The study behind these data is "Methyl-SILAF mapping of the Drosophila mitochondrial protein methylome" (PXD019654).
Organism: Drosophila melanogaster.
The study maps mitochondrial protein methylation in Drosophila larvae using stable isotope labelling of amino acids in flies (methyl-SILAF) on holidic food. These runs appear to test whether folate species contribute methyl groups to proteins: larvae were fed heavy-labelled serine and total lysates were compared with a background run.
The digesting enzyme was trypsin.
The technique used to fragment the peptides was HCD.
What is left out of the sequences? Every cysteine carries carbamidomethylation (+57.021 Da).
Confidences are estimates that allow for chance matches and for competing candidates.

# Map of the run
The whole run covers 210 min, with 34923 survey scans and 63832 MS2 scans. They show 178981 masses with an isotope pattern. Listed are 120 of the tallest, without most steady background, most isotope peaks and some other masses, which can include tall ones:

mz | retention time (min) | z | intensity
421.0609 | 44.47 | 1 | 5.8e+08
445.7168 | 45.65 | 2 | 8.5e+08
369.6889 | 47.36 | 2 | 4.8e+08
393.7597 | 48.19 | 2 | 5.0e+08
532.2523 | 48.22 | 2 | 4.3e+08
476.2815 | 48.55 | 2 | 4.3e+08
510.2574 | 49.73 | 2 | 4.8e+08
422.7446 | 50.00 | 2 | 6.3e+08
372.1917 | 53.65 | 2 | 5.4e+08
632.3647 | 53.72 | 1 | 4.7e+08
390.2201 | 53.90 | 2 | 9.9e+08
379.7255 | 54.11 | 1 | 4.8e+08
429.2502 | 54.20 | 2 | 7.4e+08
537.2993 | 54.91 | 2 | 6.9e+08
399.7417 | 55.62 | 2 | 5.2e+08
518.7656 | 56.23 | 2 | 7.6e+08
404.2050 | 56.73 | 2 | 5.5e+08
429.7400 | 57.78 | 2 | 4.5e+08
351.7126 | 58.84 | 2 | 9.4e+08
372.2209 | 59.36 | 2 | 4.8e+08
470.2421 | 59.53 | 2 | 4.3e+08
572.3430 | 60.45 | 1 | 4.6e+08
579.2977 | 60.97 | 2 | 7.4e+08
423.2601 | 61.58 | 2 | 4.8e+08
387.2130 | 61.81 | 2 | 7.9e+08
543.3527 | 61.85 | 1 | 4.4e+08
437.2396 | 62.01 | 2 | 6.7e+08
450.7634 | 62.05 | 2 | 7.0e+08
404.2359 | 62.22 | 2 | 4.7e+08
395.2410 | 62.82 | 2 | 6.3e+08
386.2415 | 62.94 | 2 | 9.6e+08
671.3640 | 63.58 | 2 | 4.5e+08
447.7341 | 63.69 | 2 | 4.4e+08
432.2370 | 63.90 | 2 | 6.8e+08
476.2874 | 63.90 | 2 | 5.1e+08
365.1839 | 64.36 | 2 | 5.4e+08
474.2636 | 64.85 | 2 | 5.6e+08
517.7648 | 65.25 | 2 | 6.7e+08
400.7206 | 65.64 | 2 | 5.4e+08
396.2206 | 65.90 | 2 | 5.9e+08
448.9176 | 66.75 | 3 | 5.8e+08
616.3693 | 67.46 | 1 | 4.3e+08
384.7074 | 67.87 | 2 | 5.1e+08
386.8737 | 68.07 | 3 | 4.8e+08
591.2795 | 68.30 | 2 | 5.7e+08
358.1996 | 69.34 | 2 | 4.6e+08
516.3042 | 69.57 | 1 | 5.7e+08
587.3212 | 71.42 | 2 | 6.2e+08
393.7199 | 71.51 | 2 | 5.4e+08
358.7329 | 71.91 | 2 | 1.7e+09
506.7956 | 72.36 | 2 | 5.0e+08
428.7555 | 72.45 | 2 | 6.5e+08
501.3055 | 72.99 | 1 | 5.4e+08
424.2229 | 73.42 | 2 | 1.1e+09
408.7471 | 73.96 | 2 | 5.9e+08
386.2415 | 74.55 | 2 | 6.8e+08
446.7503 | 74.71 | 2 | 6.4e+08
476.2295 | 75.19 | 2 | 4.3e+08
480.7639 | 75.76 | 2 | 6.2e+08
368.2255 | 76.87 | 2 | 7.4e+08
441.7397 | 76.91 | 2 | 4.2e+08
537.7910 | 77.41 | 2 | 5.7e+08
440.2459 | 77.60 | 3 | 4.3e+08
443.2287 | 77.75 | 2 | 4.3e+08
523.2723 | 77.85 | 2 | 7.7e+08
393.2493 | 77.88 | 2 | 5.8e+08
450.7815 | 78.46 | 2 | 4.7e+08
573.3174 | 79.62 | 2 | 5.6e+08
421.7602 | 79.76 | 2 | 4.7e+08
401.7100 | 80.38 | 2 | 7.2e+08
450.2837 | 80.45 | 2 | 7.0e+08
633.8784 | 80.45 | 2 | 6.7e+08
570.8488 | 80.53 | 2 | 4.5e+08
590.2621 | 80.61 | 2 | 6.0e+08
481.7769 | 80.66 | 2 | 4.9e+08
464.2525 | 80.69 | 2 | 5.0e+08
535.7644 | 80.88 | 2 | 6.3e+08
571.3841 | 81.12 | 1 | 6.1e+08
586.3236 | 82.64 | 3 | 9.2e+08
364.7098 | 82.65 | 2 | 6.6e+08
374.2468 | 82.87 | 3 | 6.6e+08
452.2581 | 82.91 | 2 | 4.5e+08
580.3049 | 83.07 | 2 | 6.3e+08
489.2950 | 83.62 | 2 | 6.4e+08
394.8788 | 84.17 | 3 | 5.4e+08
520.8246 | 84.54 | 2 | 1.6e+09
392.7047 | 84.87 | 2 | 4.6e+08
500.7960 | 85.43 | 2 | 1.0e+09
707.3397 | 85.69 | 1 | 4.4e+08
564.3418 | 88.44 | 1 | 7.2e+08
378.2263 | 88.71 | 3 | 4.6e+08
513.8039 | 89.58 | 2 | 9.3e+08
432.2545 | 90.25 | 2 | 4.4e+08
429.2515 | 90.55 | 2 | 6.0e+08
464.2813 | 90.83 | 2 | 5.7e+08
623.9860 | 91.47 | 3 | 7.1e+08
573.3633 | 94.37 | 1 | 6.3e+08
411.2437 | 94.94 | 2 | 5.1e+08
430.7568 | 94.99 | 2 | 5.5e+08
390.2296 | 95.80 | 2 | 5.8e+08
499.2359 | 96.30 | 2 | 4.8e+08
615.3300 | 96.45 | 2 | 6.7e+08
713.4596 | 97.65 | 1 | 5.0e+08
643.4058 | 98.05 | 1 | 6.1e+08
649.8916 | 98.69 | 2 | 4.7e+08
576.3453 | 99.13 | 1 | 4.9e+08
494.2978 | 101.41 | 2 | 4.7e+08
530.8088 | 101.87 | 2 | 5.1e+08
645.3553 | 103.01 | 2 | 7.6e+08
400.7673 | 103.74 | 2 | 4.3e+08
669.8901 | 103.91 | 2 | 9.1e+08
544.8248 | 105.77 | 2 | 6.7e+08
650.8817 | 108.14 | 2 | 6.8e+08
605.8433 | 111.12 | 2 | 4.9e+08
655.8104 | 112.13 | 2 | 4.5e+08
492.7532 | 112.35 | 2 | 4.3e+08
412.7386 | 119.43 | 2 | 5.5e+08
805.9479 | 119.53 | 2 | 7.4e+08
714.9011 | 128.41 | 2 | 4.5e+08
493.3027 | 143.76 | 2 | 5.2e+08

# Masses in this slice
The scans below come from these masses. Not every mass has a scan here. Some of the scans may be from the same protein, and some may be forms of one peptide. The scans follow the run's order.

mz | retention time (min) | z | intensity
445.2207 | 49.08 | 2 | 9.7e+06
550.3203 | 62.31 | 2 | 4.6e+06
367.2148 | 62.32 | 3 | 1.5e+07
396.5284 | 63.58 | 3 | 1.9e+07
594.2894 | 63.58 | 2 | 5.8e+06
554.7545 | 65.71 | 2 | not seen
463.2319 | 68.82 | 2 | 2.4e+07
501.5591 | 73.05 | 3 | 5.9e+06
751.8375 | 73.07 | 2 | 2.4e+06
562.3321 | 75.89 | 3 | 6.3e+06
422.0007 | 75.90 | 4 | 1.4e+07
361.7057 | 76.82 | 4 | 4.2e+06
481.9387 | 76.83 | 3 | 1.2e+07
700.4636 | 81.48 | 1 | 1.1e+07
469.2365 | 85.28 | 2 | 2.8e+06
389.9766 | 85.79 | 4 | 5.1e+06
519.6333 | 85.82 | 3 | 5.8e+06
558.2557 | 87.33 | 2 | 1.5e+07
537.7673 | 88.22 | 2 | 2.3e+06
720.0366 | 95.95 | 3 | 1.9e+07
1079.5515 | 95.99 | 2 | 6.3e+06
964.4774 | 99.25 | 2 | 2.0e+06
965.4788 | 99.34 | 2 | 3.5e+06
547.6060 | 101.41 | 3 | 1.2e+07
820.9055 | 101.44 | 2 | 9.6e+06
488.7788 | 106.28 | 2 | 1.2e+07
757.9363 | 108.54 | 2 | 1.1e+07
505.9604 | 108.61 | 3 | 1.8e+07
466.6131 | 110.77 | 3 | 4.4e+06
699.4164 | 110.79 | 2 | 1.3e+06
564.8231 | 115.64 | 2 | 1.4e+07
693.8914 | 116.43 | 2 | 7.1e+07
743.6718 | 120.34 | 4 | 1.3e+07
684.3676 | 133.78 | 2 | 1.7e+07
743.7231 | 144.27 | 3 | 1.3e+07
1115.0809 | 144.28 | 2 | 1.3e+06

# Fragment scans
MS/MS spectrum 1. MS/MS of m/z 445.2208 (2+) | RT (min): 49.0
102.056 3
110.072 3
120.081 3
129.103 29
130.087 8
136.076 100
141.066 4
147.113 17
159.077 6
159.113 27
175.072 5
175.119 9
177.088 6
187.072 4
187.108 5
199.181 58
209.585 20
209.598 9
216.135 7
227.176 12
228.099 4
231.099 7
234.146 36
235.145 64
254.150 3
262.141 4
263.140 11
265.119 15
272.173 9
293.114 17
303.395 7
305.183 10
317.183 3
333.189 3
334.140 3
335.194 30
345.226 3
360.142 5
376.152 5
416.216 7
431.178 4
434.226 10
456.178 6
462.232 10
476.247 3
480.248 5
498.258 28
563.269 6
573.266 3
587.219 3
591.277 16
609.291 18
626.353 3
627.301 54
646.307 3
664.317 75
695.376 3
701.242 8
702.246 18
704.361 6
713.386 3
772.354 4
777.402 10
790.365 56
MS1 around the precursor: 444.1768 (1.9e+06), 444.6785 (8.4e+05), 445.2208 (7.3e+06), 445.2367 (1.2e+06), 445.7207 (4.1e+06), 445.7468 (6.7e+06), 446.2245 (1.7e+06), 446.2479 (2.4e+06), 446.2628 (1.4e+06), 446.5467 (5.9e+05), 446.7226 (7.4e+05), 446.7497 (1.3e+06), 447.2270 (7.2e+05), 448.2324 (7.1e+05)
Likeliest peptide: VYEYTSK (near certain, 99%)
From: D-2-hydroxyglutarate dehydrogenase, mitochondrial (CG3835, A0A0F6QCQ6)
Fragment annotation: 136.08 [imm(Y)], 235.15 [a(2)], 790.37 [y(6)], 627.30 [y(5)], 234.15 [y(2)], 335.19 [y(3)], 129.10 [y(1)-18], 498.26 [y(4)], 609.29 [y(5)-18], 293.11 [internal YE], 147.11 [y(1)], 265.12 [internal YT], 263.14 [b(2)], 130.09 [y(1)-17], 216.14 [y(2)-18], 456.18 [internal YEY], 480.25 [y(4)-18], 772.35 [y(6)-18], 317.18 [y(3)-18], 102.06 [imm(E)]

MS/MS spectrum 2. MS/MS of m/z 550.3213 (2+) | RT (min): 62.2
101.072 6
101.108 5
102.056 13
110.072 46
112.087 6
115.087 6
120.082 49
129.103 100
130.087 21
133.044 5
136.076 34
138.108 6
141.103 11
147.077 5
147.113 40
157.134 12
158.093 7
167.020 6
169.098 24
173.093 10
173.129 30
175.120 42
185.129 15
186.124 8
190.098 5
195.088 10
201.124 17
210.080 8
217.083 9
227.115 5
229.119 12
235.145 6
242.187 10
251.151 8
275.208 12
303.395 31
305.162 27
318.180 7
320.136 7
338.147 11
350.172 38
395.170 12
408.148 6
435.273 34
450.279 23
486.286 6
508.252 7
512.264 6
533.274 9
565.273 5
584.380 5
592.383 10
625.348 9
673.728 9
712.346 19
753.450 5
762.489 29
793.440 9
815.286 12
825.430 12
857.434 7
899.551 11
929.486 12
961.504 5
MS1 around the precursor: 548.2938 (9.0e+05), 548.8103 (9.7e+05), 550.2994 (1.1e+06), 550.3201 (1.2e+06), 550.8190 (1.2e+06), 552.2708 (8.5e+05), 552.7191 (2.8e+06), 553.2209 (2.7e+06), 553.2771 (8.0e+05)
Likeliest peptide: AEHGIGFLKK (near certain, 99%)
From: D-2-hydroxyglutarate dehydrogenase, mitochondrial (CG3835, A0A0F6QCQ6)
Fragment annotation: 129.10 [y(1)-18], 120.08 [imm(F)], 110.07 [imm(H)], 147.11 [y(1)], 762.49 [y(7)], 450.28 [y(8)(2+)], 130.09 [y(1)-17], 712.35 [b(7)], 102.06 [imm(E)], 275.21 [y(2)], 825.43 [b(8)], 395.17 [b(4)], 338.15 [b(3)], 899.55 [y(8)], 173.09 [a(2)], 592.38 [y(5)], 318.18 [internal IGF], 508.25 [b(5)], 320.14 [b(3)-18], 565.27 [b(6)], 101.11 [imm(K)]

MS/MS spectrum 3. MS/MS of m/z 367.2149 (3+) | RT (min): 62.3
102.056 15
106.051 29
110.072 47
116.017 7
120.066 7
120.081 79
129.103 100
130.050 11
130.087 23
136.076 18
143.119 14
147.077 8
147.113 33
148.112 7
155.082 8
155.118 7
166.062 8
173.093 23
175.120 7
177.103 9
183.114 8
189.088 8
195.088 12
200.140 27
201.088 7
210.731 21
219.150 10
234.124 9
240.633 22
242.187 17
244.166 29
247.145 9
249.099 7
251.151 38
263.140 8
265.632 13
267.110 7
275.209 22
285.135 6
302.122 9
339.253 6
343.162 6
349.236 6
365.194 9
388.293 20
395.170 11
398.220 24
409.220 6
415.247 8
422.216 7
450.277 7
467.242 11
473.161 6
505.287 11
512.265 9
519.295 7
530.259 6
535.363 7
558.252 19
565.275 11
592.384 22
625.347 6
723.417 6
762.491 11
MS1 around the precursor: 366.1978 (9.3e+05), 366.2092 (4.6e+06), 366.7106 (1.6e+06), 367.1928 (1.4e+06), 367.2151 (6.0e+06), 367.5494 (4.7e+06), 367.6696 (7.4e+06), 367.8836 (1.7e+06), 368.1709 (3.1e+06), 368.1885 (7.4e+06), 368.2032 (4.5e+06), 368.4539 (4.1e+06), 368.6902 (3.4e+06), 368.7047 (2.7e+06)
Same neutral mass as scan 2, in a different charge state and at about the same time. Shared peaks include scan 2's b(4), b(6), y(1), y(2), y(5), y(7) and y(8)(2+).
Likeliest peptide: AEHGIGFLKK (near certain, 99%)
From: D-2-hydroxyglutarate dehydrogenase, mitochondrial (CG3835, A0A0F6QCQ6)
Fragment annotation: 129.10 [y(1)-18], 120.08 [imm(F)], 110.07 [imm(H)], 147.11 [y(1)], 130.09 [y(1)-17], 173.09 [a(2)], 275.21 [y(2)], 592.38 [y(5)], 388.29 [y(3)], 102.06 [imm(E)], 565.28 [b(6)], 395.17 [b(4)], 762.49 [y(7)], 365.19 [internal HGIG], 450.28 [y(8)(2+)], 201.09 [b(2)], 535.36 [y(4)]

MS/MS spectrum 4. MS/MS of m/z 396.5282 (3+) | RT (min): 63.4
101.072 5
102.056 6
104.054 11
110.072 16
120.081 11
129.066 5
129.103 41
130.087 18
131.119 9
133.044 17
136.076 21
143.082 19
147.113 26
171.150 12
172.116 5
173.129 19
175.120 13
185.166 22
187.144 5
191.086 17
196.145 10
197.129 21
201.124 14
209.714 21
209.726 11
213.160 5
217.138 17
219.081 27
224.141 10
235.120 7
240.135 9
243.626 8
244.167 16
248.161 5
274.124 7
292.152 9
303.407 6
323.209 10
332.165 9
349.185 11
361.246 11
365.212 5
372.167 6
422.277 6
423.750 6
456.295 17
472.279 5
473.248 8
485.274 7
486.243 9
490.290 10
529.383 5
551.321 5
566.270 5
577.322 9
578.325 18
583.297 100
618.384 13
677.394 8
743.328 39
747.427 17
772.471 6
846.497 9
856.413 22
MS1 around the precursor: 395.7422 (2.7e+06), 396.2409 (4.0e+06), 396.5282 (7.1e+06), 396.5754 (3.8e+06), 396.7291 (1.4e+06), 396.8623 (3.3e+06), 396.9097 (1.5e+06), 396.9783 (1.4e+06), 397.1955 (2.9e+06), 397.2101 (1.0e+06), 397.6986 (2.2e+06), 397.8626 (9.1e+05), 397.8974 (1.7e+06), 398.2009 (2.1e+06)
Likeliest peptide: LSMLCPHSSR (near certain, 99%)
From: D-2-hydroxyglutarate dehydrogenase, mitochondrial (CG3835, A0A0F6QCQ6)
Fragment annotation: 583.30 [y(5)], 743.33 [y(6)], 856.41 [y(7)], 173.13 [a(2)], 133.04 [imm(C(cam))], 110.07 [imm(H)], 201.12 [b(2)], 175.12 [y(1)], 104.05 [imm(M)], 349.19 [y(3)], 332.17 [b(3)], 486.24 [y(4)], 292.15 [y(5)(2+)], 243.63 [y(4)(2+)], 372.17 [y(6)(2+)], 566.27 [y(5)-17]

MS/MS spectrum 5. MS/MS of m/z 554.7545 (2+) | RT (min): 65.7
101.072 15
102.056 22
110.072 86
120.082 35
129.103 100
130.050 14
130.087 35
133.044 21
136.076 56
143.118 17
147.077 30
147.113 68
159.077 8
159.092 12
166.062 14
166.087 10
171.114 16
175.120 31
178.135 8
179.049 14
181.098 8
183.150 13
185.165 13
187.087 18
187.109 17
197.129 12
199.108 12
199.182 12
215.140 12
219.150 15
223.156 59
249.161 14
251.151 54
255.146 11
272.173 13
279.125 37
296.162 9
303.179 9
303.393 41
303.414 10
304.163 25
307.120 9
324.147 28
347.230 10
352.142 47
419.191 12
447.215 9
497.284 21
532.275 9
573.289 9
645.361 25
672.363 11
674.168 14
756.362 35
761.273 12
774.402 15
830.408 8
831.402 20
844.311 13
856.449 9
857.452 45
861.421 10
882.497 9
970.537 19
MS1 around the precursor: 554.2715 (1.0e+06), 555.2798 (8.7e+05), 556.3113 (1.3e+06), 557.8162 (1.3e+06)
Likeliest peptide: SSCELIDER (very likely, 90%)
From: D-2-hydroxyglutarate dehydrogenase, mitochondrial (CG3835, A0A0F6QCQ6)
Fragment annotation: 175.12 [y(1)], 147.08 [a(2)], 304.16 [y(2)], 645.36 [y(5)], 102.06 [imm(E)], 133.04 [imm(C(cam))], 774.40 [y(6)], 419.19 [y(3)], 532.28 [y(4)]

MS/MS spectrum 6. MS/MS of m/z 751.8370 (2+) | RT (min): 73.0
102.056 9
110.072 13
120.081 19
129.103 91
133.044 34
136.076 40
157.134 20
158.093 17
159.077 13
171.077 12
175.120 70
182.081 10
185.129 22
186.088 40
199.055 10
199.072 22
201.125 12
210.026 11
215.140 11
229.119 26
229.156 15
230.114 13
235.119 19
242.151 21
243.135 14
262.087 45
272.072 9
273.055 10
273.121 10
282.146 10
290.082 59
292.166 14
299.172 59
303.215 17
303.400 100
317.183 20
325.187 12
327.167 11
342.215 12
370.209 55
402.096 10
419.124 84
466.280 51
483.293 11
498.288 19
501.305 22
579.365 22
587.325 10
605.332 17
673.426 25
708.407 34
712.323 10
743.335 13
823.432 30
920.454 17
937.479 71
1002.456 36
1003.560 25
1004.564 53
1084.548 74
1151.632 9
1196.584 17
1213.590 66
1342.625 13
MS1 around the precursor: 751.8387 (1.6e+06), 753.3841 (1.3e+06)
Likeliest peptide: CEEFNDEIYKR (near certain, 99%)
From: D-2-hydroxyglutarate dehydrogenase, mitochondrial (CG3835, A0A0F6QCQ6)
Fragment annotation: 419.12 [b(3)], 1084.55 [y(8)], 937.48 [y(7)], 175.12 [y(1)], 1213.59 [y(9)], 290.08 [b(2)], 466.28 [y(3)], 262.09 [a(2)], 136.08 [imm(Y)], 133.04 [a(1)], 708.41 [y(5)], 823.43 [y(6)], 579.37 [y(4)], 120.08 [imm(F)], 158.09 [y(1)-17], 303.22 [y(2)], 920.45 [y(7)-17], 243.14 [internal EI], 292.17 [internal YK], 1342.63 [y(10)], 215.14 [internal EI-28], 272.07 [b(2)-18], 102.06 [imm(E)]

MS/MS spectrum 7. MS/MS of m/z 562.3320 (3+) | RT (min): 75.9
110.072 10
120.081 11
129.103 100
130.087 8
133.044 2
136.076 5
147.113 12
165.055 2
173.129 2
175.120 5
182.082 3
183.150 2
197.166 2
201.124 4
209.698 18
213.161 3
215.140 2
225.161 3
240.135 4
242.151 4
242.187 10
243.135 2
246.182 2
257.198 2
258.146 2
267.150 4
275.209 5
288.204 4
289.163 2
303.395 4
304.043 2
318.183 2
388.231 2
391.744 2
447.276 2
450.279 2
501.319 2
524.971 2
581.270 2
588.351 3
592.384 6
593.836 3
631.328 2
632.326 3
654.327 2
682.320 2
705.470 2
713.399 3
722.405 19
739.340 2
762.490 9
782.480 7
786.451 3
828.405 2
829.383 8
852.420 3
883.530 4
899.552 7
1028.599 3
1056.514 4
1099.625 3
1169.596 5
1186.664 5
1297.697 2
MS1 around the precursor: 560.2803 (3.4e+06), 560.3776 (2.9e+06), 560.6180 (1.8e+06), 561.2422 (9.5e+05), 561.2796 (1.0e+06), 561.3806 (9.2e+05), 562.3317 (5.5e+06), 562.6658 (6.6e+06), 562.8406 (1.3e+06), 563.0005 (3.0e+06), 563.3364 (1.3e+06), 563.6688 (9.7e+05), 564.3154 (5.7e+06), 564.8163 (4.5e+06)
Relative to scan 2, this peptide measures about 585.35 Da heavier. Recurring here: scan 2's y(1), y(2), y(5), y(7), y(8) and y(8)(2+). Shifted by that mass: scan 2's b(7) to 1297.70 (b(13) here).
Likeliest peptide: LKGSISAEHGIGFLKK (near certain, 99%)
From: D-2-hydroxyglutarate dehydrogenase, mitochondrial (CG3835, A0A0F6QCQ6)
Fragment annotation: 129.10 [y(1)-18], 722.41 [y(14)(2+)], 147.11 [y(1)], 120.08 [imm(F)], 110.07 [imm(H)], 242.19 [b(2)], 762.49 [y(7)], 130.09 [y(1)-17], 899.55 [y(8)], 592.38 [y(5)], 1186.66 [y(11)], 275.21 [y(2)], 240.14 [internal GSI-18], 1028.60 [y(9)], 593.84 [y(11)(2+)], 1099.63 [y(10)], 713.40 [y(14)-18(2+)], 225.16 [b(2)-17], 1297.70 [b(13)], 705.47 [y(6)], 257.20 [y(2)-18], 318.18 [internal IGF], 258.15 [internal GSI], 450.28 [y(8)(2+)]

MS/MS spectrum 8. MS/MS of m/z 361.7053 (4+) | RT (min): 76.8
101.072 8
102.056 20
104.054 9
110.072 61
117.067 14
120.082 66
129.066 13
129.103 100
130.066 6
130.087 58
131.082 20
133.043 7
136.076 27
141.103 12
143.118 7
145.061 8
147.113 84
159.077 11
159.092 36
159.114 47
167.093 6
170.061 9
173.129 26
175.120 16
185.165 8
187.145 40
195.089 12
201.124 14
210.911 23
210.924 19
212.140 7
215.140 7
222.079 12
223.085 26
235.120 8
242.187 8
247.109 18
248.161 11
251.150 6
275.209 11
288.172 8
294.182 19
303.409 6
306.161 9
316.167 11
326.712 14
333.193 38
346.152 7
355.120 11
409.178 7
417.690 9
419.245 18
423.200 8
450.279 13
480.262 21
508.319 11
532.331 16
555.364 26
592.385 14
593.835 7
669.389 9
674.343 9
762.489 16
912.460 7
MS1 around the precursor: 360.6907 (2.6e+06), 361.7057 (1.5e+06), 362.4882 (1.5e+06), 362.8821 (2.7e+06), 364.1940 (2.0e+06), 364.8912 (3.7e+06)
Relative to scan 7, the neutral mass is about 241.18 Da lighter. Shared peaks include that scan's y(1), y(2), y(5), y(7), y(8)(2+) and y(11)(2+).
Likeliest peptide: GSISAEHGIGFLKK (near certain, 99%)
From: D-2-hydroxyglutarate dehydrogenase, mitochondrial (CG3835, A0A0F6QCQ6)
Fragment annotation: 129.10 [y(1)-18], 147.11 [y(1)], 120.08 [imm(F)], 110.07 [imm(H)], 130.09 [y(1)-17], 102.06 [imm(E)], 762.49 [y(7)], 592.39 [y(5)], 117.07 [a(2)], 450.28 [y(8)(2+)], 275.21 [y(2)], 145.06 [b(2)], 593.84 [y(11)(2+)]

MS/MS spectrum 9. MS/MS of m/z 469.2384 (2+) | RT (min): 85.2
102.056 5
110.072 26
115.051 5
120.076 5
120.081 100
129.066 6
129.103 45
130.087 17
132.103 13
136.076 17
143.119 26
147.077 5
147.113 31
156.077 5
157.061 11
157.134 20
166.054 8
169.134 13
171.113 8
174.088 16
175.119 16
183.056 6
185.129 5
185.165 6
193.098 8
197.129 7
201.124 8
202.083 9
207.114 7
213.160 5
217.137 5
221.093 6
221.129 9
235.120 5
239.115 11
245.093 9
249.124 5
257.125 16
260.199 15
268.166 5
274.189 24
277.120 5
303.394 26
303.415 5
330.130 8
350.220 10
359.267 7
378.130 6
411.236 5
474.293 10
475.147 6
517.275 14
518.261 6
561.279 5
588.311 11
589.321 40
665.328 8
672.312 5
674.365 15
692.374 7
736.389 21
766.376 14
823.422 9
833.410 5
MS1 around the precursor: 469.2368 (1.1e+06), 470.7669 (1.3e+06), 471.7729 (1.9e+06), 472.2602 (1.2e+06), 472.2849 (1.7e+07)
Likeliest peptide: NSFDDVLK (near certain, 99%)
From: D-2-hydroxyglutarate dehydrogenase, mitochondrial (CG3835, A0A0F6QCQ6)
Fragment annotation: 120.08 [imm(F)], 129.10 [y(1)-18], 589.32 [y(5)], 147.11 [y(1)], 736.39 [y(6)], 130.09 [y(1)-17], 174.09 [a(2)], 260.20 [y(2)], 474.29 [y(4)], 202.08 [b(2)], 823.42 [y(7)], 330.13 [internal DDV], 359.27 [y(3)], 378.13 [internal FDD]

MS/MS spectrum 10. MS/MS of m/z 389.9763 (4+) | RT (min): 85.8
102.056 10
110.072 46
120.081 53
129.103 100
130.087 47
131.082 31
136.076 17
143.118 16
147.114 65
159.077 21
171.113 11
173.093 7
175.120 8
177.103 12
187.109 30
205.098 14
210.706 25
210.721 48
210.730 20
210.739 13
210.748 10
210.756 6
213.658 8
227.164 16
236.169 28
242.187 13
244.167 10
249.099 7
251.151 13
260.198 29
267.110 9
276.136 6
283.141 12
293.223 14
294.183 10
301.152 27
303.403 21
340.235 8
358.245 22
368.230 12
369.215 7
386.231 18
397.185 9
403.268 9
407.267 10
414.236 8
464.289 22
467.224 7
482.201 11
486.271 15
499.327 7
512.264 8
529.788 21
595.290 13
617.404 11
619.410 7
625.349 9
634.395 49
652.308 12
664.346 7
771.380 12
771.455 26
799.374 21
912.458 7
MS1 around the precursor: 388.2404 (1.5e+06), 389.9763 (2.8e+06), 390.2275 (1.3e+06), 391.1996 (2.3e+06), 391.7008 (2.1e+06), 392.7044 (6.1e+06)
Against scan 7, the neutral mass is about 128.10 Da lighter. Shared peaks include scan 7's b(2) and y(1). Moved by the same mass, divided by the ion's charge: that scan's y(5) to 464.29 (y(4) here), y(7) to 634.40 (y(6) here), y(8) to 771.46 (y(7) here), y(8)(2+) to 386.23 (y(7)(2+) here), y(11)(2+) to 529.79 (y(10)(2+) here).
Likeliest peptide: LKGSISAEHGIGFLK (near certain, 99%)
From: D-2-hydroxyglutarate dehydrogenase, mitochondrial (CG3835, A0A0F6QCQ6)
Fragment annotation: 129.10 [y(1)-18], 147.11 [y(1)], 120.08 [imm(F)], 634.40 [y(6)], 130.09 [y(1)-17], 110.07 [imm(H)], 260.20 [y(2)], 771.46 [y(7)], 464.29 [y(4)], 529.79 [y(10)(2+)], 386.23 [y(7)(2+)], 486.27 [y(9)(2+)], 242.19 [b(2)], 368.23 [b(4)-18], 102.06 [imm(E)], 407.27 [y(3)], 499.33 [b(5)], 369.22 [b(4)-17]

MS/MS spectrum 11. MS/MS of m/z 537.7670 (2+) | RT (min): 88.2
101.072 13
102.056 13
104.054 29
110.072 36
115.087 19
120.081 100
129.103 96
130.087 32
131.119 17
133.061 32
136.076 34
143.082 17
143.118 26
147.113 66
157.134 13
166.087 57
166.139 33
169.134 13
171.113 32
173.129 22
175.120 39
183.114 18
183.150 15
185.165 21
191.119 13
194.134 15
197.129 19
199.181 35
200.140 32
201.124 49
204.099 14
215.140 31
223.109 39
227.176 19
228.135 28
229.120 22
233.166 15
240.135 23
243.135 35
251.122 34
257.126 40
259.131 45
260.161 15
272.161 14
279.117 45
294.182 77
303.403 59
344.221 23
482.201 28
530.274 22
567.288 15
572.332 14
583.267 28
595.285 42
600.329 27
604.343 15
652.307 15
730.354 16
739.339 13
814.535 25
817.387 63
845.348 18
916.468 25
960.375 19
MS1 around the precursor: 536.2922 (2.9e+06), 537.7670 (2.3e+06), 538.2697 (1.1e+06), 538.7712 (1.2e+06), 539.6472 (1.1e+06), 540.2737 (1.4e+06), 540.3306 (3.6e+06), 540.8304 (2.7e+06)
Likeliest peptide: GSISAEHGIGF (near certain, 99%)
From: D-2-hydroxyglutarate dehydrogenase, mitochondrial (CG3835, A0A0F6QCQ6)
Fragment annotation: 120.08 [imm(F)], 817.39 [y(8)], 166.09 [y(1)], 223.11 [y(2)], 110.07 [imm(H)], 240.14 [b(3)-18], 530.27 [y(5)], 730.35 [y(7)], 102.06 [imm(E)], 739.34 [b(8)]

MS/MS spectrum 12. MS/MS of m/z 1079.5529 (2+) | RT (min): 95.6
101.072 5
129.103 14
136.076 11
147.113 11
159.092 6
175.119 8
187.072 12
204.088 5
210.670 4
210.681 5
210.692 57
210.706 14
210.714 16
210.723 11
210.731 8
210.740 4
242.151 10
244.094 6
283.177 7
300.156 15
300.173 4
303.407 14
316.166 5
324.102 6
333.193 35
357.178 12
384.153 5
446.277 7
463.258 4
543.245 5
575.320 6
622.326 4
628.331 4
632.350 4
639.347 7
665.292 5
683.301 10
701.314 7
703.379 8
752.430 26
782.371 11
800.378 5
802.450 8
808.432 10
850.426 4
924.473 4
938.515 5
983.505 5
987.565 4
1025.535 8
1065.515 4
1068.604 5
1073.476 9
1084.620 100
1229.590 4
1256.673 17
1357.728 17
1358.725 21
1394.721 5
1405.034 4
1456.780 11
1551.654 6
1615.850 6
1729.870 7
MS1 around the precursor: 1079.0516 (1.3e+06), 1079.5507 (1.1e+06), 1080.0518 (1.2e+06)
Likeliest peptide: GEIQDGTVTGDPGKVQEIWK picked at isotope +1 (near certain, 99%)
From: D-2-hydroxyglutarate dehydrogenase, mitochondrial (CG3835, A0A0F6QCQ6)
Fragment annotation: 1084.62 [y(9)], 333.19 [y(2)], 1358.73 [y(12)+i], 1256.67 [y(11)], 1357.73 [y(12)], 300.16 [b(3)], 129.10 [y(1)-18], 187.07 [b(2)], 357.18 [internal IQD], 1456.78 [y(13)], 147.11 [y(1)], 782.37 [b(8)-18], 683.30 [b(7)-18], 242.15 [internal IQ], 1073.48 [b(11)], 802.45 [y(6)], 703.38 [y(5)], 701.31 [b(7)], 283.18 [internal PGK], 1729.87 [y(16)], 639.35 [internal PGKVQE], 446.28 [y(3)], 159.09 [imm(W)], 244.09 [internal QD], 575.32 [y(4)], 543.25 [b(5)], 800.38 [b(8)], 316.17 [y(2)-17], 101.07 [imm(Q)], 300.17 [internal IW], 987.57 [y(8)]

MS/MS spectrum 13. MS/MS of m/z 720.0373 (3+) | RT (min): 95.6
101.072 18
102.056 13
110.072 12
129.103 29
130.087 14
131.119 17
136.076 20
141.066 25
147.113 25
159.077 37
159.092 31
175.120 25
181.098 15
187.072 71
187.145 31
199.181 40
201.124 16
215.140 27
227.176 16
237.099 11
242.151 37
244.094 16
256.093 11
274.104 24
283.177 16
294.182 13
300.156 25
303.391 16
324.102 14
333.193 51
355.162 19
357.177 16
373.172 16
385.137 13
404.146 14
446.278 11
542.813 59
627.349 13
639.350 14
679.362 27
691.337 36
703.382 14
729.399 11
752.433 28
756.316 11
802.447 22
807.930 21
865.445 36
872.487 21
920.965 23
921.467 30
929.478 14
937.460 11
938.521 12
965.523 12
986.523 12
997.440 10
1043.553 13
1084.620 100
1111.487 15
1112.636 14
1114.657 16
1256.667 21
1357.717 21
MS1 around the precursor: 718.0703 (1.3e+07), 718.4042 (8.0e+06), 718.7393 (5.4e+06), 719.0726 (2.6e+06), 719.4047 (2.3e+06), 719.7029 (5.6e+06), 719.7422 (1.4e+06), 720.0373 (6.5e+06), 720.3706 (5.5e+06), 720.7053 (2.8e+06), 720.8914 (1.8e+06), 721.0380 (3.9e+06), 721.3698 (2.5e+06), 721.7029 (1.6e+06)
Likeliest peptide: GEIQDGTVTGDPGKVQEIWK picked at isotope +1 (near certain, 99%)
From: D-2-hydroxyglutarate dehydrogenase, mitochondrial (CG3835, A0A0F6QCQ6)
Fragment annotation: 1084.62 [y(9)], 187.07 [b(2)], 542.81 [y(9)(2+)], 333.19 [y(2)], 242.15 [internal IQ], 159.08 [a(2)], 865.45 [y(16)(2+)], 159.09 [imm(W)], 921.47 [y(17)-17(2+)+i], 129.10 [y(1)-18], 679.36 [y(12)(2+)], 147.11 [y(1)], 300.16 [b(3)], 274.10 [internal DGT], 920.97 [y(17)-17(2+)], 802.45 [y(6)], 1357.72 [y(12)], 807.93 [y(15)(2+)], 1256.67 [y(11)], 101.07 [imm(Q)], 201.12 [internal TV], 283.18 [internal PGK], 244.09 [internal QD], 373.17 [internal DGTV], 357.18 [internal IQD], 703.38 [y(5)], 639.35 [internal PGKVQE], 929.48 [y(17)(2+)], 130.09 [y(1)-17], 102.06 [imm(E)], 256.09 [internal DGT-18], 446.28 [y(3)]

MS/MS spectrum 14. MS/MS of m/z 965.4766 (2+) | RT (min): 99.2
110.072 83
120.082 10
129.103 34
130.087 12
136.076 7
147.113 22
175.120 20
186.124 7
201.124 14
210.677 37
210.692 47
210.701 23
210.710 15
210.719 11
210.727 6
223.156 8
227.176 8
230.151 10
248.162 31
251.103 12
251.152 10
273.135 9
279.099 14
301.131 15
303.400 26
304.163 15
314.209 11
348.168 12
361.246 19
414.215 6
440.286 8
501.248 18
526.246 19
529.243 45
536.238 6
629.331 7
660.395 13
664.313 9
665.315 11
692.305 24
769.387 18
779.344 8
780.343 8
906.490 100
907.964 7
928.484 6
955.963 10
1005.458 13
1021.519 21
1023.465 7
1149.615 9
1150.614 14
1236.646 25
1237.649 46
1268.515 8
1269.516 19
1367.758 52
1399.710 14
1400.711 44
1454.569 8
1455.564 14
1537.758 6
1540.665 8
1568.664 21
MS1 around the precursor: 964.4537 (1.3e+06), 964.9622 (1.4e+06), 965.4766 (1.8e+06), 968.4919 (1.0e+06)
Likeliest peptide: DYLHYSKDPVAIGYMR picked at isotope +2 (near certain, 99%)
From: D-2-hydroxyglutarate dehydrogenase, mitochondrial (CG3835, A0A0F6QCQ6)
Fragment annotation: 906.49 [y(8)], 110.07 [imm(H)], 1237.65 [y(11)+i], 529.24 [b(4)], 1400.71 [y(12)+i], 1236.65 [y(11)], 692.31 [b(5)], 1021.52 [y(9)], 175.12 [y(1)], 526.25 [y(4)], 501.25 [a(4)], 279.10 [b(2)], 1399.71 [y(12)], 1150.61 [y(10)+i], 251.10 [a(2)], 665.32 [a(5)+i], 955.96 [p-17(2+)], 1149.62 [y(10)], 664.31 [a(5)], 780.34 [b(6)+i], 779.34 [b(6)], 136.08 [imm(Y)], 414.22 [internal YLH]

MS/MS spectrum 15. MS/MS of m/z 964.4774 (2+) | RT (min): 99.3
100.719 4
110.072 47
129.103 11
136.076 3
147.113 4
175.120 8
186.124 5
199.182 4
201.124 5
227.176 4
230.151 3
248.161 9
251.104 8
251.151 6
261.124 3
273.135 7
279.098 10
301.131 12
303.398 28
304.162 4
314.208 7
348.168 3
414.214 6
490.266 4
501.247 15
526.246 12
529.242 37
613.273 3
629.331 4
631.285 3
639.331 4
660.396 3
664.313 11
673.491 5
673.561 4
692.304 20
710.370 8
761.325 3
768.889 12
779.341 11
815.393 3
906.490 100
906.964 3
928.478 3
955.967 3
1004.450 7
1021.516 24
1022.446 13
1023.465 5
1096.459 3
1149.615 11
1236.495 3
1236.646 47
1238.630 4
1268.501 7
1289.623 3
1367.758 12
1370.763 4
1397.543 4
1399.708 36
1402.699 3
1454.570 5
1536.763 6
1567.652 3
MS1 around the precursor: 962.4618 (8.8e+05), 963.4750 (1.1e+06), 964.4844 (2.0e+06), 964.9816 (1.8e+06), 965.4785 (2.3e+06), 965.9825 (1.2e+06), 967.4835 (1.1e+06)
Likeliest peptide: DYLHYSKDPVAIGYMR (near certain, 99%)
From: D-2-hydroxyglutarate dehydrogenase, mitochondrial (CG3835, A0A0F6QCQ6)
Fragment annotation: 906.49 [y(8)], 1236.65 [y(11)], 110.07 [imm(H)], 529.24 [b(4)], 1399.71 [y(12)], 1021.52 [y(9)], 692.30 [b(5)], 501.25 [a(4)], 526.25 [y(4)], 768.89 [y(13)(2+)], 301.13 [internal HY], 779.34 [b(6)], 1149.62 [y(10)], 664.31 [a(5)], 279.10 [b(2)], 251.10 [a(2)], 175.12 [y(1)], 710.37 [y(6)], 273.14 [internal HY-28], 1004.45 [b(8)-18], 414.21 [internal YLH], 251.15 [internal LH], 1536.76 [y(13)], 639.33 [y(5)], 955.97 [p-17(2+)], 136.08 [imm(Y)], 906.96 [y(15)(2+)], 1289.62 [b(11)], 761.33 [b(6)-18], 1402.70 [b(12)]

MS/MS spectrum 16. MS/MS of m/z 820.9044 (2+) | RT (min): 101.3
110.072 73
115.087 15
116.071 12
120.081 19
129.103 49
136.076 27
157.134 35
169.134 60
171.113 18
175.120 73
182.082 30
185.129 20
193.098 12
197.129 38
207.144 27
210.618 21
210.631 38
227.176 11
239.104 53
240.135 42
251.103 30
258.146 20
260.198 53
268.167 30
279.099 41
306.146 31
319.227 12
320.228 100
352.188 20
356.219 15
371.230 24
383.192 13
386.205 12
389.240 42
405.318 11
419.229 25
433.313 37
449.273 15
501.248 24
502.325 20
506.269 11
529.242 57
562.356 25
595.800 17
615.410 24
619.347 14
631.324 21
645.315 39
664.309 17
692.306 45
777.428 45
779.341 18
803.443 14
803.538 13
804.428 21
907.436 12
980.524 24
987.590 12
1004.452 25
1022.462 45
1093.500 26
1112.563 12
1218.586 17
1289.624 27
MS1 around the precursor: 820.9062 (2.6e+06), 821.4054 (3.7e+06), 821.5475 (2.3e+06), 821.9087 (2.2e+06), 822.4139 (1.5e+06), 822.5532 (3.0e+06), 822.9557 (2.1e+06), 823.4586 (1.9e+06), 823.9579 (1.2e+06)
Relative to scan 15, the neutral mass is about 287.15 Da lighter. Recurring here: scan 15's b(2), b(4), b(5), b(6) and b(11). Shifted by that mass: scan 15's y(4) to 239.10 (y(2) here), y(5) to 352.19 (y(3) here), y(8) to 619.35 (y(6) here), y(12) to 1112.56 (y(10) here).
Likeliest peptide: DYLHYSKDPVAIGY (near certain, 99%)
From: D-2-hydroxyglutarate dehydrogenase, mitochondrial (CG3835, A0A0F6QCQ6)
Fragment annotation: 110.07 [imm(H)], 529.24 [b(4)], 239.10 [y(2)], 692.31 [b(5)], 1022.46 [b(8)], 279.10 [b(2)], 645.32 [b(11)(2+)], 182.08 [y(1)], 251.10 [a(2)], 268.17 [internal PVA], 136.08 [imm(Y)], 1289.62 [b(11)], 1004.45 [b(8)-18], 501.25 [a(4)], 352.19 [y(3)], 779.34 [b(6)], 1218.59 [b(10)], 664.31 [a(5)], 619.35 [y(6)], 383.19 [internal DPVA], 907.44 [b(7)], 1112.56 [y(10)]

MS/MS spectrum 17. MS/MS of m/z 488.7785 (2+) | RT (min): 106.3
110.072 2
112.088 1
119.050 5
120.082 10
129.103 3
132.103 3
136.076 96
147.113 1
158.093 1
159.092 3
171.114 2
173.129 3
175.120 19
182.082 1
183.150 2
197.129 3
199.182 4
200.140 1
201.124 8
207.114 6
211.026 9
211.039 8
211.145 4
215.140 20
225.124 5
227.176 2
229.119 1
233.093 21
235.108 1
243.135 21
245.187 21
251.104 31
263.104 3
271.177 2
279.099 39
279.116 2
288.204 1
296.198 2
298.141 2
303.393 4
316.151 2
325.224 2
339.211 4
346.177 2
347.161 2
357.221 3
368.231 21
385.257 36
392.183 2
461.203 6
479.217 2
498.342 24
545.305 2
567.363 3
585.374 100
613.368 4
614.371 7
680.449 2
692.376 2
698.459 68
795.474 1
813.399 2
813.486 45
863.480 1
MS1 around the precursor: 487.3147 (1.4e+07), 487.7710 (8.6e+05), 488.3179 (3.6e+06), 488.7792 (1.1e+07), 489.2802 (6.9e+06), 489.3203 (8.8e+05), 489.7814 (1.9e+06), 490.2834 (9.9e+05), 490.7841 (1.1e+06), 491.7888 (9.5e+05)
Likeliest peptide: YDISLPLR (near certain, 99%)
From: D-2-hydroxyglutarate dehydrogenase, mitochondrial (CG3835, A0A0F6QCQ6)
Fragment annotation: 585.37 [y(5)], 136.08 [imm(Y)], 698.46 [y(6)], 813.49 [y(7)], 279.10 [b(2)], 385.26 [y(3)], 251.10 [a(2)], 498.34 [y(4)], 368.23 [y(3)-17], 175.12 [y(1)], 201.12 [internal IS], 461.20 [b(4)-18], 211.15 [internal LP], 173.13 [internal IS-28], 567.36 [y(5)-18], 271.18 [y(2)-17], 392.18 [b(3)], 183.15 [internal LP-28], 298.14 [internal DIS-18], 479.22 [b(4)], 316.15 [internal DIS], 680.45 [y(6)-18], 158.09 [y(1)-17], 795.47 [y(7)-18], 112.09 [imm(R-17)], 288.20 [y(2)], 229.12 [internal DI]

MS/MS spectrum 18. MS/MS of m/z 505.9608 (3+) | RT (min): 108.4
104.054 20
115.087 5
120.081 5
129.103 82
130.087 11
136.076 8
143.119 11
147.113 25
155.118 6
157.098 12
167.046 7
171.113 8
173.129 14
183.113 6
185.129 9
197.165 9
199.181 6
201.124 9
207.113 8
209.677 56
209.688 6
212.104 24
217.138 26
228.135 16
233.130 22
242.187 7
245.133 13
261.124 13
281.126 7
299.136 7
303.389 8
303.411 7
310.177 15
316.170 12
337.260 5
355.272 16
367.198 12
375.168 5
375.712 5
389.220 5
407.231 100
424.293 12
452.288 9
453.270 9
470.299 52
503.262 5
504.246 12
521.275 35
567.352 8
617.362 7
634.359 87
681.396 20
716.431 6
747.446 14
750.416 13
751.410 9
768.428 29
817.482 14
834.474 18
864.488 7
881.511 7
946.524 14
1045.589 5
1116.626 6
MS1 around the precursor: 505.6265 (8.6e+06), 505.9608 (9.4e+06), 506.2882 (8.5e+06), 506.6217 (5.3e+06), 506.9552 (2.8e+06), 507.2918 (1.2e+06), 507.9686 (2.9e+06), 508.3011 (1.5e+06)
Likeliest peptide: KLLDPNSILNPYK picked at isotope +1 (near certain, 99%)
From: D-2-hydroxyglutarate dehydrogenase, mitochondrial (CG3835, A0A0F6QCQ6)
Fragment annotation: 407.23 [y(3)], 634.36 [y(5)], 129.10 [y(1)-18], 470.30 [b(4)], 521.28 [y(4)], 768.43 [b(7)], 147.11 [y(1)], 212.10 [internal PN], 233.13 [internal PY-28], 681.40 [b(6)], 834.47 [y(7)], 355.27 [b(3)], 228.14 [internal LN], 310.18 [y(2)], 747.45 [y(6)], 173.13 [internal SI-28], 261.12 [internal PY], 750.42 [b(7)-18], 504.25 [y(4)-17], 130.09 [y(1)-17], 201.12 [internal SI], 453.27 [b(4)-17], 452.29 [b(4)-18], 567.35 [b(5)], 136.08 [imm(Y)], 299.14 [internal PNS], 242.19 [b(2)], 281.13 [internal PNS-18], 864.49 [b(8)-17], 881.51 [b(8)], 183.11 [internal SI-18], 375.17 [internal NPY], 337.26 [b(3)-18], 389.22 [y(3)-18], 503.26 [y(4)-18], 375.71 [b(7)-18(2+)]

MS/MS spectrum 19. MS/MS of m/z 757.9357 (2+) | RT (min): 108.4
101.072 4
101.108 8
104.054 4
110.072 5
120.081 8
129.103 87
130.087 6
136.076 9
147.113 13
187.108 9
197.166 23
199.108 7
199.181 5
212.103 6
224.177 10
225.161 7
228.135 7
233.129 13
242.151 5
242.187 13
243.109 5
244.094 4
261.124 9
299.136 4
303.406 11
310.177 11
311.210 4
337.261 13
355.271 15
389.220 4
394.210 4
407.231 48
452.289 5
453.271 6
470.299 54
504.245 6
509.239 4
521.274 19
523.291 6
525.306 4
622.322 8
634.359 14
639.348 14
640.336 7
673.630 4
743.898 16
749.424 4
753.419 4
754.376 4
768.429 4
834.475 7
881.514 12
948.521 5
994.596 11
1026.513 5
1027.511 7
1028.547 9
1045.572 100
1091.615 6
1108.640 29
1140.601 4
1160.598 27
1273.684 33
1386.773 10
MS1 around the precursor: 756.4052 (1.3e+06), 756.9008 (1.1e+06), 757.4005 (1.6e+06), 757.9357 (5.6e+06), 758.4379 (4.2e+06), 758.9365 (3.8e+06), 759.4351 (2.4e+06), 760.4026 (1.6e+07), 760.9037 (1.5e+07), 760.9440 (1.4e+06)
Likeliest peptide: KLLDPNSILNPYK (near certain, 99%)
From: D-2-hydroxyglutarate dehydrogenase, mitochondrial (CG3835, A0A0F6QCQ6)
Fragment annotation: 1045.57 [y(9)], 129.10 [y(1)-18], 470.30 [b(4)], 407.23 [y(3)], 1273.68 [y(11)], 1108.64 [b(10)], 1160.60 [y(10)], 521.27 [y(4)], 355.27 [b(3)], 634.36 [y(5)], 639.35 [internal PNSILN], 242.19 [b(2)], 233.13 [internal PY-28], 337.26 [b(3)-18], 147.11 [y(1)], 881.51 [b(8)], 310.18 [y(2)], 994.60 [b(9)], 1386.77 [y(12)], 224.18 [b(2)-18], 1028.55 [y(9)-17], 261.12 [internal PY], 136.08 [imm(Y)], 101.11 [a(1)], 228.14 [internal LN], 834.48 [y(7)], 225.16 [b(2)-17], 130.09 [y(1)-17], 504.25 [y(4)-17], 212.10 [internal PN], 523.29 [y(9)(2+)], 453.27 [b(4)-17], 1091.62 [b(10)-17], 452.29 [b(4)-18], 948.52 [y(8)], 749.42 [p-17(2+)], 389.22 [y(3)-18], 525.31 [internal PNSIL], 768.43 [b(7)], 299.14 [internal PNS]

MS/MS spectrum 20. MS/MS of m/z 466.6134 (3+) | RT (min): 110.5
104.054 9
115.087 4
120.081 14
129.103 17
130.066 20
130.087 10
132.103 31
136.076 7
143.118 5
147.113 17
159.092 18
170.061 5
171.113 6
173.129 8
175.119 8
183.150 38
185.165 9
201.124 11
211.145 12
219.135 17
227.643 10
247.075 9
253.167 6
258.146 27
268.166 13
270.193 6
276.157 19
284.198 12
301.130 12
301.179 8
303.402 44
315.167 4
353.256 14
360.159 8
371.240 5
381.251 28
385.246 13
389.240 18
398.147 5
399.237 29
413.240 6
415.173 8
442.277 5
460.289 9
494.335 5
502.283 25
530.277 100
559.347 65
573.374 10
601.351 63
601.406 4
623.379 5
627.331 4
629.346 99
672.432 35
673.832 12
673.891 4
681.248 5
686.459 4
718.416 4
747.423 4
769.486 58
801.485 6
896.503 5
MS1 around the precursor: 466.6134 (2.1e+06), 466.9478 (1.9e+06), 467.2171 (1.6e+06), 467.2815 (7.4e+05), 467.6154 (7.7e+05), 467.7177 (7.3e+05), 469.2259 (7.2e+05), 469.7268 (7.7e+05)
Likeliest peptide: IREMVPLGLIEK (near certain, 99%)
From: D-2-hydroxyglutarate dehydrogenase, mitochondrial (CG3835, A0A0F6QCQ6)
Fragment annotation: 530.28 [b(4)], 629.35 [b(5)], 559.35 [y(5)], 601.35 [a(5)], 769.49 [y(7)], 183.15 [internal PL-28], 672.43 [y(6)], 399.24 [b(3)], 381.25 [internal PLGL], 258.15 [y(2)-18], 502.28 [a(4)], 276.16 [y(2)], 389.24 [y(3)], 129.10 [y(1)-18], 147.11 [y(1)], 268.17 [internal PLG], 385.25 [y(7)(2+)], 211.15 [internal PL], 284.20 [internal LGL], 130.09 [y(1)-17], 104.05 [imm(M)], 360.16 [internal EMV], 413.24 [internal GLIE], 171.11 [internal LG], 270.19 [b(2)], 253.17 [b(2)-17], 896.50 [b(8)], 494.34 [internal PLGLI], 623.38 [internal PLGLIE], 371.24 [a(3)], 143.12 [internal LG-28]

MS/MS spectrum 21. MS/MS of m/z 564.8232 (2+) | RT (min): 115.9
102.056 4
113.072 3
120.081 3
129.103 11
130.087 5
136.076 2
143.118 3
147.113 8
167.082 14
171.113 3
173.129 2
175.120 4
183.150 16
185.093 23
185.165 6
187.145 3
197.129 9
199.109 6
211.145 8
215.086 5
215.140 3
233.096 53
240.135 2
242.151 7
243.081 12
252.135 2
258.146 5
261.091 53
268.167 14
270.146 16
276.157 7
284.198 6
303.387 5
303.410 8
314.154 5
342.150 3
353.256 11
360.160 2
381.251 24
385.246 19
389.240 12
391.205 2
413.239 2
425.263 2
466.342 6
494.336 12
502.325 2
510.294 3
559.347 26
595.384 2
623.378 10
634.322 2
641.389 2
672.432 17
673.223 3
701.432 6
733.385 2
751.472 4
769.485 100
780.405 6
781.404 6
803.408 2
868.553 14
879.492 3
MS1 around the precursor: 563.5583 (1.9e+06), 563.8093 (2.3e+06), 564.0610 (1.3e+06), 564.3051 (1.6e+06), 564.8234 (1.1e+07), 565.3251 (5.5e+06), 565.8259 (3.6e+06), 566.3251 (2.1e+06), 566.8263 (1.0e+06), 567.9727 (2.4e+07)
Compared with scan 20, this peptide measures about 269.19 Da lighter. Shared peaks include scan 20's y(1), y(2), y(3), y(5), y(6), y(7) and y(7)(2+). Shifted by that mass: scan 20's b(4) to 261.09 (b(2) here), b(5) to 360.16 (b(3) here).
Likeliest peptide: EMVPLGLIEK (near certain, 99%)
From: D-2-hydroxyglutarate dehydrogenase, mitochondrial (CG3835, A0A0F6QCQ6)
Fragment annotation: 769.49 [y(7)], 261.09 [b(2)], 233.10 [a(2)], 559.35 [y(5)], 381.25 [internal PLGL], 385.25 [y(7)(2+)], 672.43 [y(6)], 183.15 [internal PL-28], 268.17 [internal PLG], 868.55 [y(8)], 389.24 [y(3)], 494.34 [internal PLGLI], 243.08 [b(2)-18], 129.10 [y(1)-18], 623.38 [internal PLGLIE], 197.13 [internal VP], 211.15 [internal PL], 147.11 [y(1)], 276.16 [y(2)], 284.20 [internal LGL], 258.15 [y(2)-18], 130.09 [y(1)-17], 102.06 [a(1)], 751.47 [y(7)-18], 143.12 [internal LG-28], 342.15 [b(3)-18], 171.11 [internal LG], 413.24 [internal GLIE], 360.16 [b(3)], 502.33 [y(4)]

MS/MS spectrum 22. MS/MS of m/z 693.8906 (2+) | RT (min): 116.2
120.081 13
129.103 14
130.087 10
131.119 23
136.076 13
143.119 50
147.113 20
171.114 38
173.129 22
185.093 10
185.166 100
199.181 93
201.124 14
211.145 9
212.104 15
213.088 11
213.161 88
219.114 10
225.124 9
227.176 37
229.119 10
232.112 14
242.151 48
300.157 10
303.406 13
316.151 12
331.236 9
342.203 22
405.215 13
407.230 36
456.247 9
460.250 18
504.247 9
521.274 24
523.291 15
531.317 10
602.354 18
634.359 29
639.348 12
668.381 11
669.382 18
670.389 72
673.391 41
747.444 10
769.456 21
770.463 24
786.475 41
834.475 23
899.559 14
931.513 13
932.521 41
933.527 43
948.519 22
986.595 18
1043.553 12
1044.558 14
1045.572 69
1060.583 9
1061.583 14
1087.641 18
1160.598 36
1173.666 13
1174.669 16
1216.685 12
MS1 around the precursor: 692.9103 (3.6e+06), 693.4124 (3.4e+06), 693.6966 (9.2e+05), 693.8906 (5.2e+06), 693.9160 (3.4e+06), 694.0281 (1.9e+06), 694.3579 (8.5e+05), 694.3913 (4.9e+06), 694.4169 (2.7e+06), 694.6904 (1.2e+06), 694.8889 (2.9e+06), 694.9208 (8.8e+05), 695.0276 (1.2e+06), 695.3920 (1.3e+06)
Compared with scan 19, the neutral mass is about 128.09 Da lighter. The peaks in common include scan 19's y(3), y(4), y(5), y(7), y(8), y(9), y(9)(2+) and y(10). Shifted by that mass: that scan's b(3) to 227.18 (b(2) here), b(4) to 342.20 (b(3) here).
Likeliest peptide: LLDPNSILNPYK (near certain, 99%)
From: D-2-hydroxyglutarate dehydrogenase, mitochondrial (CG3835, A0A0F6QCQ6)
Fragment annotation: 199.18 [a(2)], 1045.57 [y(9)], 227.18 [b(2)], 1160.60 [y(10)], 407.23 [y(3)], 634.36 [y(5)], 521.27 [y(4)], 834.48 [y(7)], 342.20 [b(3)], 948.52 [y(8)], 147.11 [y(1)], 523.29 [y(9)(2+)], 129.10 [y(1)-18], 136.08 [imm(Y)], 639.35 [internal PNSILN], 747.44 [y(6)], 130.09 [y(1)-17], 504.25 [y(4)-17]

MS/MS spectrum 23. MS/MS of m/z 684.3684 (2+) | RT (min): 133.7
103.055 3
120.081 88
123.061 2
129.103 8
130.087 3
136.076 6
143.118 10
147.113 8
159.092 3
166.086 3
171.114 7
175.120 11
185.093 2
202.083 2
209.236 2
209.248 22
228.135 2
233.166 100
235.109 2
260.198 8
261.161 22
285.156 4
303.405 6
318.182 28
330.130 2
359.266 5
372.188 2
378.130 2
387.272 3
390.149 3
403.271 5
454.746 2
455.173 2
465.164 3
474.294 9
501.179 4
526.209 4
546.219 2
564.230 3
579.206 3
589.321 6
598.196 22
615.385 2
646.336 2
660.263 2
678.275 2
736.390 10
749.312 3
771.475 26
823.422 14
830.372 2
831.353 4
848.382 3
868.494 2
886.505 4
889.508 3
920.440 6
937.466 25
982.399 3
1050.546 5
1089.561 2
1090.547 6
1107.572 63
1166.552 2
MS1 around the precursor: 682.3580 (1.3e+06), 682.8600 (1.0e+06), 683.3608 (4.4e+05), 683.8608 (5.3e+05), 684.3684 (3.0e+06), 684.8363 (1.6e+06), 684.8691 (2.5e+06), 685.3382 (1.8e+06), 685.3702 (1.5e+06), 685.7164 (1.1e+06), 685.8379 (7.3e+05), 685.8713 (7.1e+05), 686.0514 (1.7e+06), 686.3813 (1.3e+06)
Against scan 9, this peptide measures about 430.26 Da heavier. The peaks in common include scan 9's y(1), y(2), y(3), y(4), y(5), y(6) and y(7).
Likeliest peptide: FIGLNSFDDVLK (near certain, 99%)
From: D-2-hydroxyglutarate dehydrogenase, mitochondrial (CG3835, A0A0F6QCQ6)
Fragment annotation: 233.17 [a(2)], 120.08 [imm(F)], 1107.57 [y(10)], 318.18 [b(3)], 937.47 [y(8)], 261.16 [b(2)], 823.42 [y(7)], 143.12 [internal IG-28], 736.39 [y(6)], 474.29 [y(4)], 129.10 [y(1)-18], 260.20 [y(2)], 147.11 [y(1)], 171.11 [internal IG], 589.32 [y(5)], 1090.55 [y(10)-17], 920.44 [y(8)-17], 1050.55 [y(9)], 359.27 [y(3)], 285.16 [internal GLN], 130.09 [y(1)-17], 465.16 [internal SFDD], 1089.56 [y(10)-18], 228.14 [internal LN], 378.13 [internal FDD], 372.19 [internal GLNS], 202.08 [internal NS], 330.13 [internal DDV], 235.11 [internal SF]

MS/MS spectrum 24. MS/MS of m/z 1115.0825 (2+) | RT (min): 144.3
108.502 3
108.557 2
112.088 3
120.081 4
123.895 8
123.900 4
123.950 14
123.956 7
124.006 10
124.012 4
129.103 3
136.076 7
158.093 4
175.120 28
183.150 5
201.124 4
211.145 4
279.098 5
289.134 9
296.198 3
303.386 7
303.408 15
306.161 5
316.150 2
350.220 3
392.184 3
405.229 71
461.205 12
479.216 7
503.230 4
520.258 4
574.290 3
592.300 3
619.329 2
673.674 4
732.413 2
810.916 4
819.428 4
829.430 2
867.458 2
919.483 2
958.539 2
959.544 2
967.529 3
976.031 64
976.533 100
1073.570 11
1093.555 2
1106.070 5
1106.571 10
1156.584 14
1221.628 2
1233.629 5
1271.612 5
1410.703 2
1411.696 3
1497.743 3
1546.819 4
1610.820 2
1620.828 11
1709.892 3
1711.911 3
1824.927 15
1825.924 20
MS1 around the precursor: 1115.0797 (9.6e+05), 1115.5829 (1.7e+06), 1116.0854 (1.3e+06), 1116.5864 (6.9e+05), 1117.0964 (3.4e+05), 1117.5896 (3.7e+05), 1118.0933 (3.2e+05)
Relative to scan 17, this peptide measures about 1252.61 Da heavier. The peaks in common include scan 17's b(2), b(3), b(4) and y(1).
Likeliest peptide: YDISLPLRDFYNIVDVMR (near certain, 99%)
From: D-2-hydroxyglutarate dehydrogenase, mitochondrial (CG3835, A0A0F6QCQ6)
Fragment annotation: 976.53 [y(16)(2+)+i], 405.23 [y(3)], 976.03 [y(16)(2+)], 175.12 [y(1)], 1825.92 [b(15)+i], 1824.93 [b(15)], 1156.58 [y(9)], 461.21 [b(4)-18], 1073.57 [b(9)], 1620.83 [y(13)-17], 1106.57 [p-17(2+)], 289.13 [y(2)-17], 136.08 [imm(Y)], 479.22 [b(4)], 1271.61 [y(10)], 1106.07 [p-18(2+)], 183.15 [internal LP-28], 279.10 [b(2)], 306.16 [y(2)], 810.92 [y(13)-17(2+)], 503.23 [y(4)-17], 211.15 [internal LP], 520.26 [y(4)], 158.09 [y(1)-17], 201.12 [internal IS], 120.08 [imm(F)], 819.43 [y(13)(2+)], 574.29 [b(5)-18], 1709.89 [b(14)], 392.18 [b(3)], 592.30 [b(5)], 1497.74 [b(12)], 112.09 [imm(R-17)], 1411.70 [y(11)-17+i], 919.48 [y(15)(2+)], 619.33 [y(5)], 1410.70 [y(11)-17], 1610.82 [b(13)], 316.15 [internal DIS], 732.41 [y(6)], 959.54 [b(8)+i], 958.54 [b(8)], 867.46 [y(14)-17(2+)], 829.43 [y(7)-17]

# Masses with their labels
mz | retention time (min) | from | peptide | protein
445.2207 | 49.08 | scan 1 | VYEYTSK | D-2-hydroxyglutarate dehydrogenase, mitochondrial (A0A0F6QCQ6)
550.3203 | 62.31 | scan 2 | AEHGIGFLKK | D-2-hydroxyglutarate dehydrogenase, mitochondrial (A0A0F6QCQ6)
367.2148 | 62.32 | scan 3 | AEHGIGFLKK | D-2-hydroxyglutarate dehydrogenase, mitochondrial (A0A0F6QCQ6)
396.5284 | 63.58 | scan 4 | LSMLCPHSSR | D-2-hydroxyglutarate dehydrogenase, mitochondrial (A0A0F6QCQ6)
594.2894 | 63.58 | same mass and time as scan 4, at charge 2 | LSMLCPHSSR | D-2-hydroxyglutarate dehydrogenase, mitochondrial (A0A0F6QCQ6)
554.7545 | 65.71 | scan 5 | SSCELIDER | D-2-hydroxyglutarate dehydrogenase, mitochondrial (A0A0F6QCQ6)
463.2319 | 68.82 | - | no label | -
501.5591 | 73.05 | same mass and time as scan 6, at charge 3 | CEEFNDEIYKR | D-2-hydroxyglutarate dehydrogenase, mitochondrial (A0A0F6QCQ6)
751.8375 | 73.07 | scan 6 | CEEFNDEIYKR | D-2-hydroxyglutarate dehydrogenase, mitochondrial (A0A0F6QCQ6)
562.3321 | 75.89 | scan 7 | LKGSISAEHGIGFLKK | D-2-hydroxyglutarate dehydrogenase, mitochondrial (A0A0F6QCQ6)
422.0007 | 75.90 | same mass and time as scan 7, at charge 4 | LKGSISAEHGIGFLKK | D-2-hydroxyglutarate dehydrogenase, mitochondrial (A0A0F6QCQ6)
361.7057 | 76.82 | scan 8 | GSISAEHGIGFLKK | D-2-hydroxyglutarate dehydrogenase, mitochondrial (A0A0F6QCQ6)
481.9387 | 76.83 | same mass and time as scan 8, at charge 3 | GSISAEHGIGFLKK | D-2-hydroxyglutarate dehydrogenase, mitochondrial (A0A0F6QCQ6)
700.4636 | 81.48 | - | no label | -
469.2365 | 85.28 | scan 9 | NSFDDVLK | D-2-hydroxyglutarate dehydrogenase, mitochondrial (A0A0F6QCQ6)
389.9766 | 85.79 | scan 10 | LKGSISAEHGIGFLK | D-2-hydroxyglutarate dehydrogenase, mitochondrial (A0A0F6QCQ6)
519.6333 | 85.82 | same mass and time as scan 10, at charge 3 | LKGSISAEHGIGFLK | D-2-hydroxyglutarate dehydrogenase, mitochondrial (A0A0F6QCQ6)
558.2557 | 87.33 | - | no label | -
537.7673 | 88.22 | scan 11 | GSISAEHGIGF | D-2-hydroxyglutarate dehydrogenase, mitochondrial (A0A0F6QCQ6)
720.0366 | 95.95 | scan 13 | GEIQDGTVTGDPGKVQEIWK picked at isotope +1 | D-2-hydroxyglutarate dehydrogenase, mitochondrial (A0A0F6QCQ6)
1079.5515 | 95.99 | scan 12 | GEIQDGTVTGDPGKVQEIWK picked at isotope +1 | D-2-hydroxyglutarate dehydrogenase, mitochondrial (A0A0F6QCQ6)
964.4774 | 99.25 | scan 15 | DYLHYSKDPVAIGYMR | D-2-hydroxyglutarate dehydrogenase, mitochondrial (A0A0F6QCQ6)
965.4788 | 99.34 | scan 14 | DYLHYSKDPVAIGYMR picked at isotope +2 | D-2-hydroxyglutarate dehydrogenase, mitochondrial (A0A0F6QCQ6)
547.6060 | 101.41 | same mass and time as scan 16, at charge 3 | DYLHYSKDPVAIGY | D-2-hydroxyglutarate dehydrogenase, mitochondrial (A0A0F6QCQ6)
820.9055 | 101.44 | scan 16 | DYLHYSKDPVAIGY | D-2-hydroxyglutarate dehydrogenase, mitochondrial (A0A0F6QCQ6)
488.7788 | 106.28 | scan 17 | YDISLPLR | D-2-hydroxyglutarate dehydrogenase, mitochondrial (A0A0F6QCQ6)
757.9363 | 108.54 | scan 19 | KLLDPNSILNPYK | D-2-hydroxyglutarate dehydrogenase, mitochondrial (A0A0F6QCQ6)
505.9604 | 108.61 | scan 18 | KLLDPNSILNPYK picked at isotope +1 | D-2-hydroxyglutarate dehydrogenase, mitochondrial (A0A0F6QCQ6)
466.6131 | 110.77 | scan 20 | IREMVPLGLIEK | D-2-hydroxyglutarate dehydrogenase, mitochondrial (A0A0F6QCQ6)
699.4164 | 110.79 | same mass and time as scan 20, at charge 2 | IREMVPLGLIEK | D-2-hydroxyglutarate dehydrogenase, mitochondrial (A0A0F6QCQ6)
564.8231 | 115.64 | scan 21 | EMVPLGLIEK | D-2-hydroxyglutarate dehydrogenase, mitochondrial (A0A0F6QCQ6)
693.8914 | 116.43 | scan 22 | LLDPNSILNPYK | D-2-hydroxyglutarate dehydrogenase, mitochondrial (A0A0F6QCQ6)
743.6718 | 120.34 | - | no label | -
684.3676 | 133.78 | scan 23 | FIGLNSFDDVLK | D-2-hydroxyglutarate dehydrogenase, mitochondrial (A0A0F6QCQ6)
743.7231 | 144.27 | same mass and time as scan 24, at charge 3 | YDISLPLRDFYNIVDVMR | D-2-hydroxyglutarate dehydrogenase, mitochondrial (A0A0F6QCQ6)
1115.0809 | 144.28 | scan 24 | YDISLPLRDFYNIVDVMR | D-2-hydroxyglutarate dehydrogenase, mitochondrial (A0A0F6QCQ6)

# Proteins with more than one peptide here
- Scans 1, 2, 3, 4, 5, 6, 7, 8, 9, 10, 11, 12, 13, 14, 15, 16, 17, 18, 19, 20, 21, 22, 23 and 24: 20 peptides of D-2-hydroxyglutarate dehydrogenase, mitochondrial (CG3835, A0A0F6QCQ6). These scans cover residues 282-291, 297-308, 322-330, 380-411, 417-434, 461-471, 476-514 and 518-530 of its 533 residues.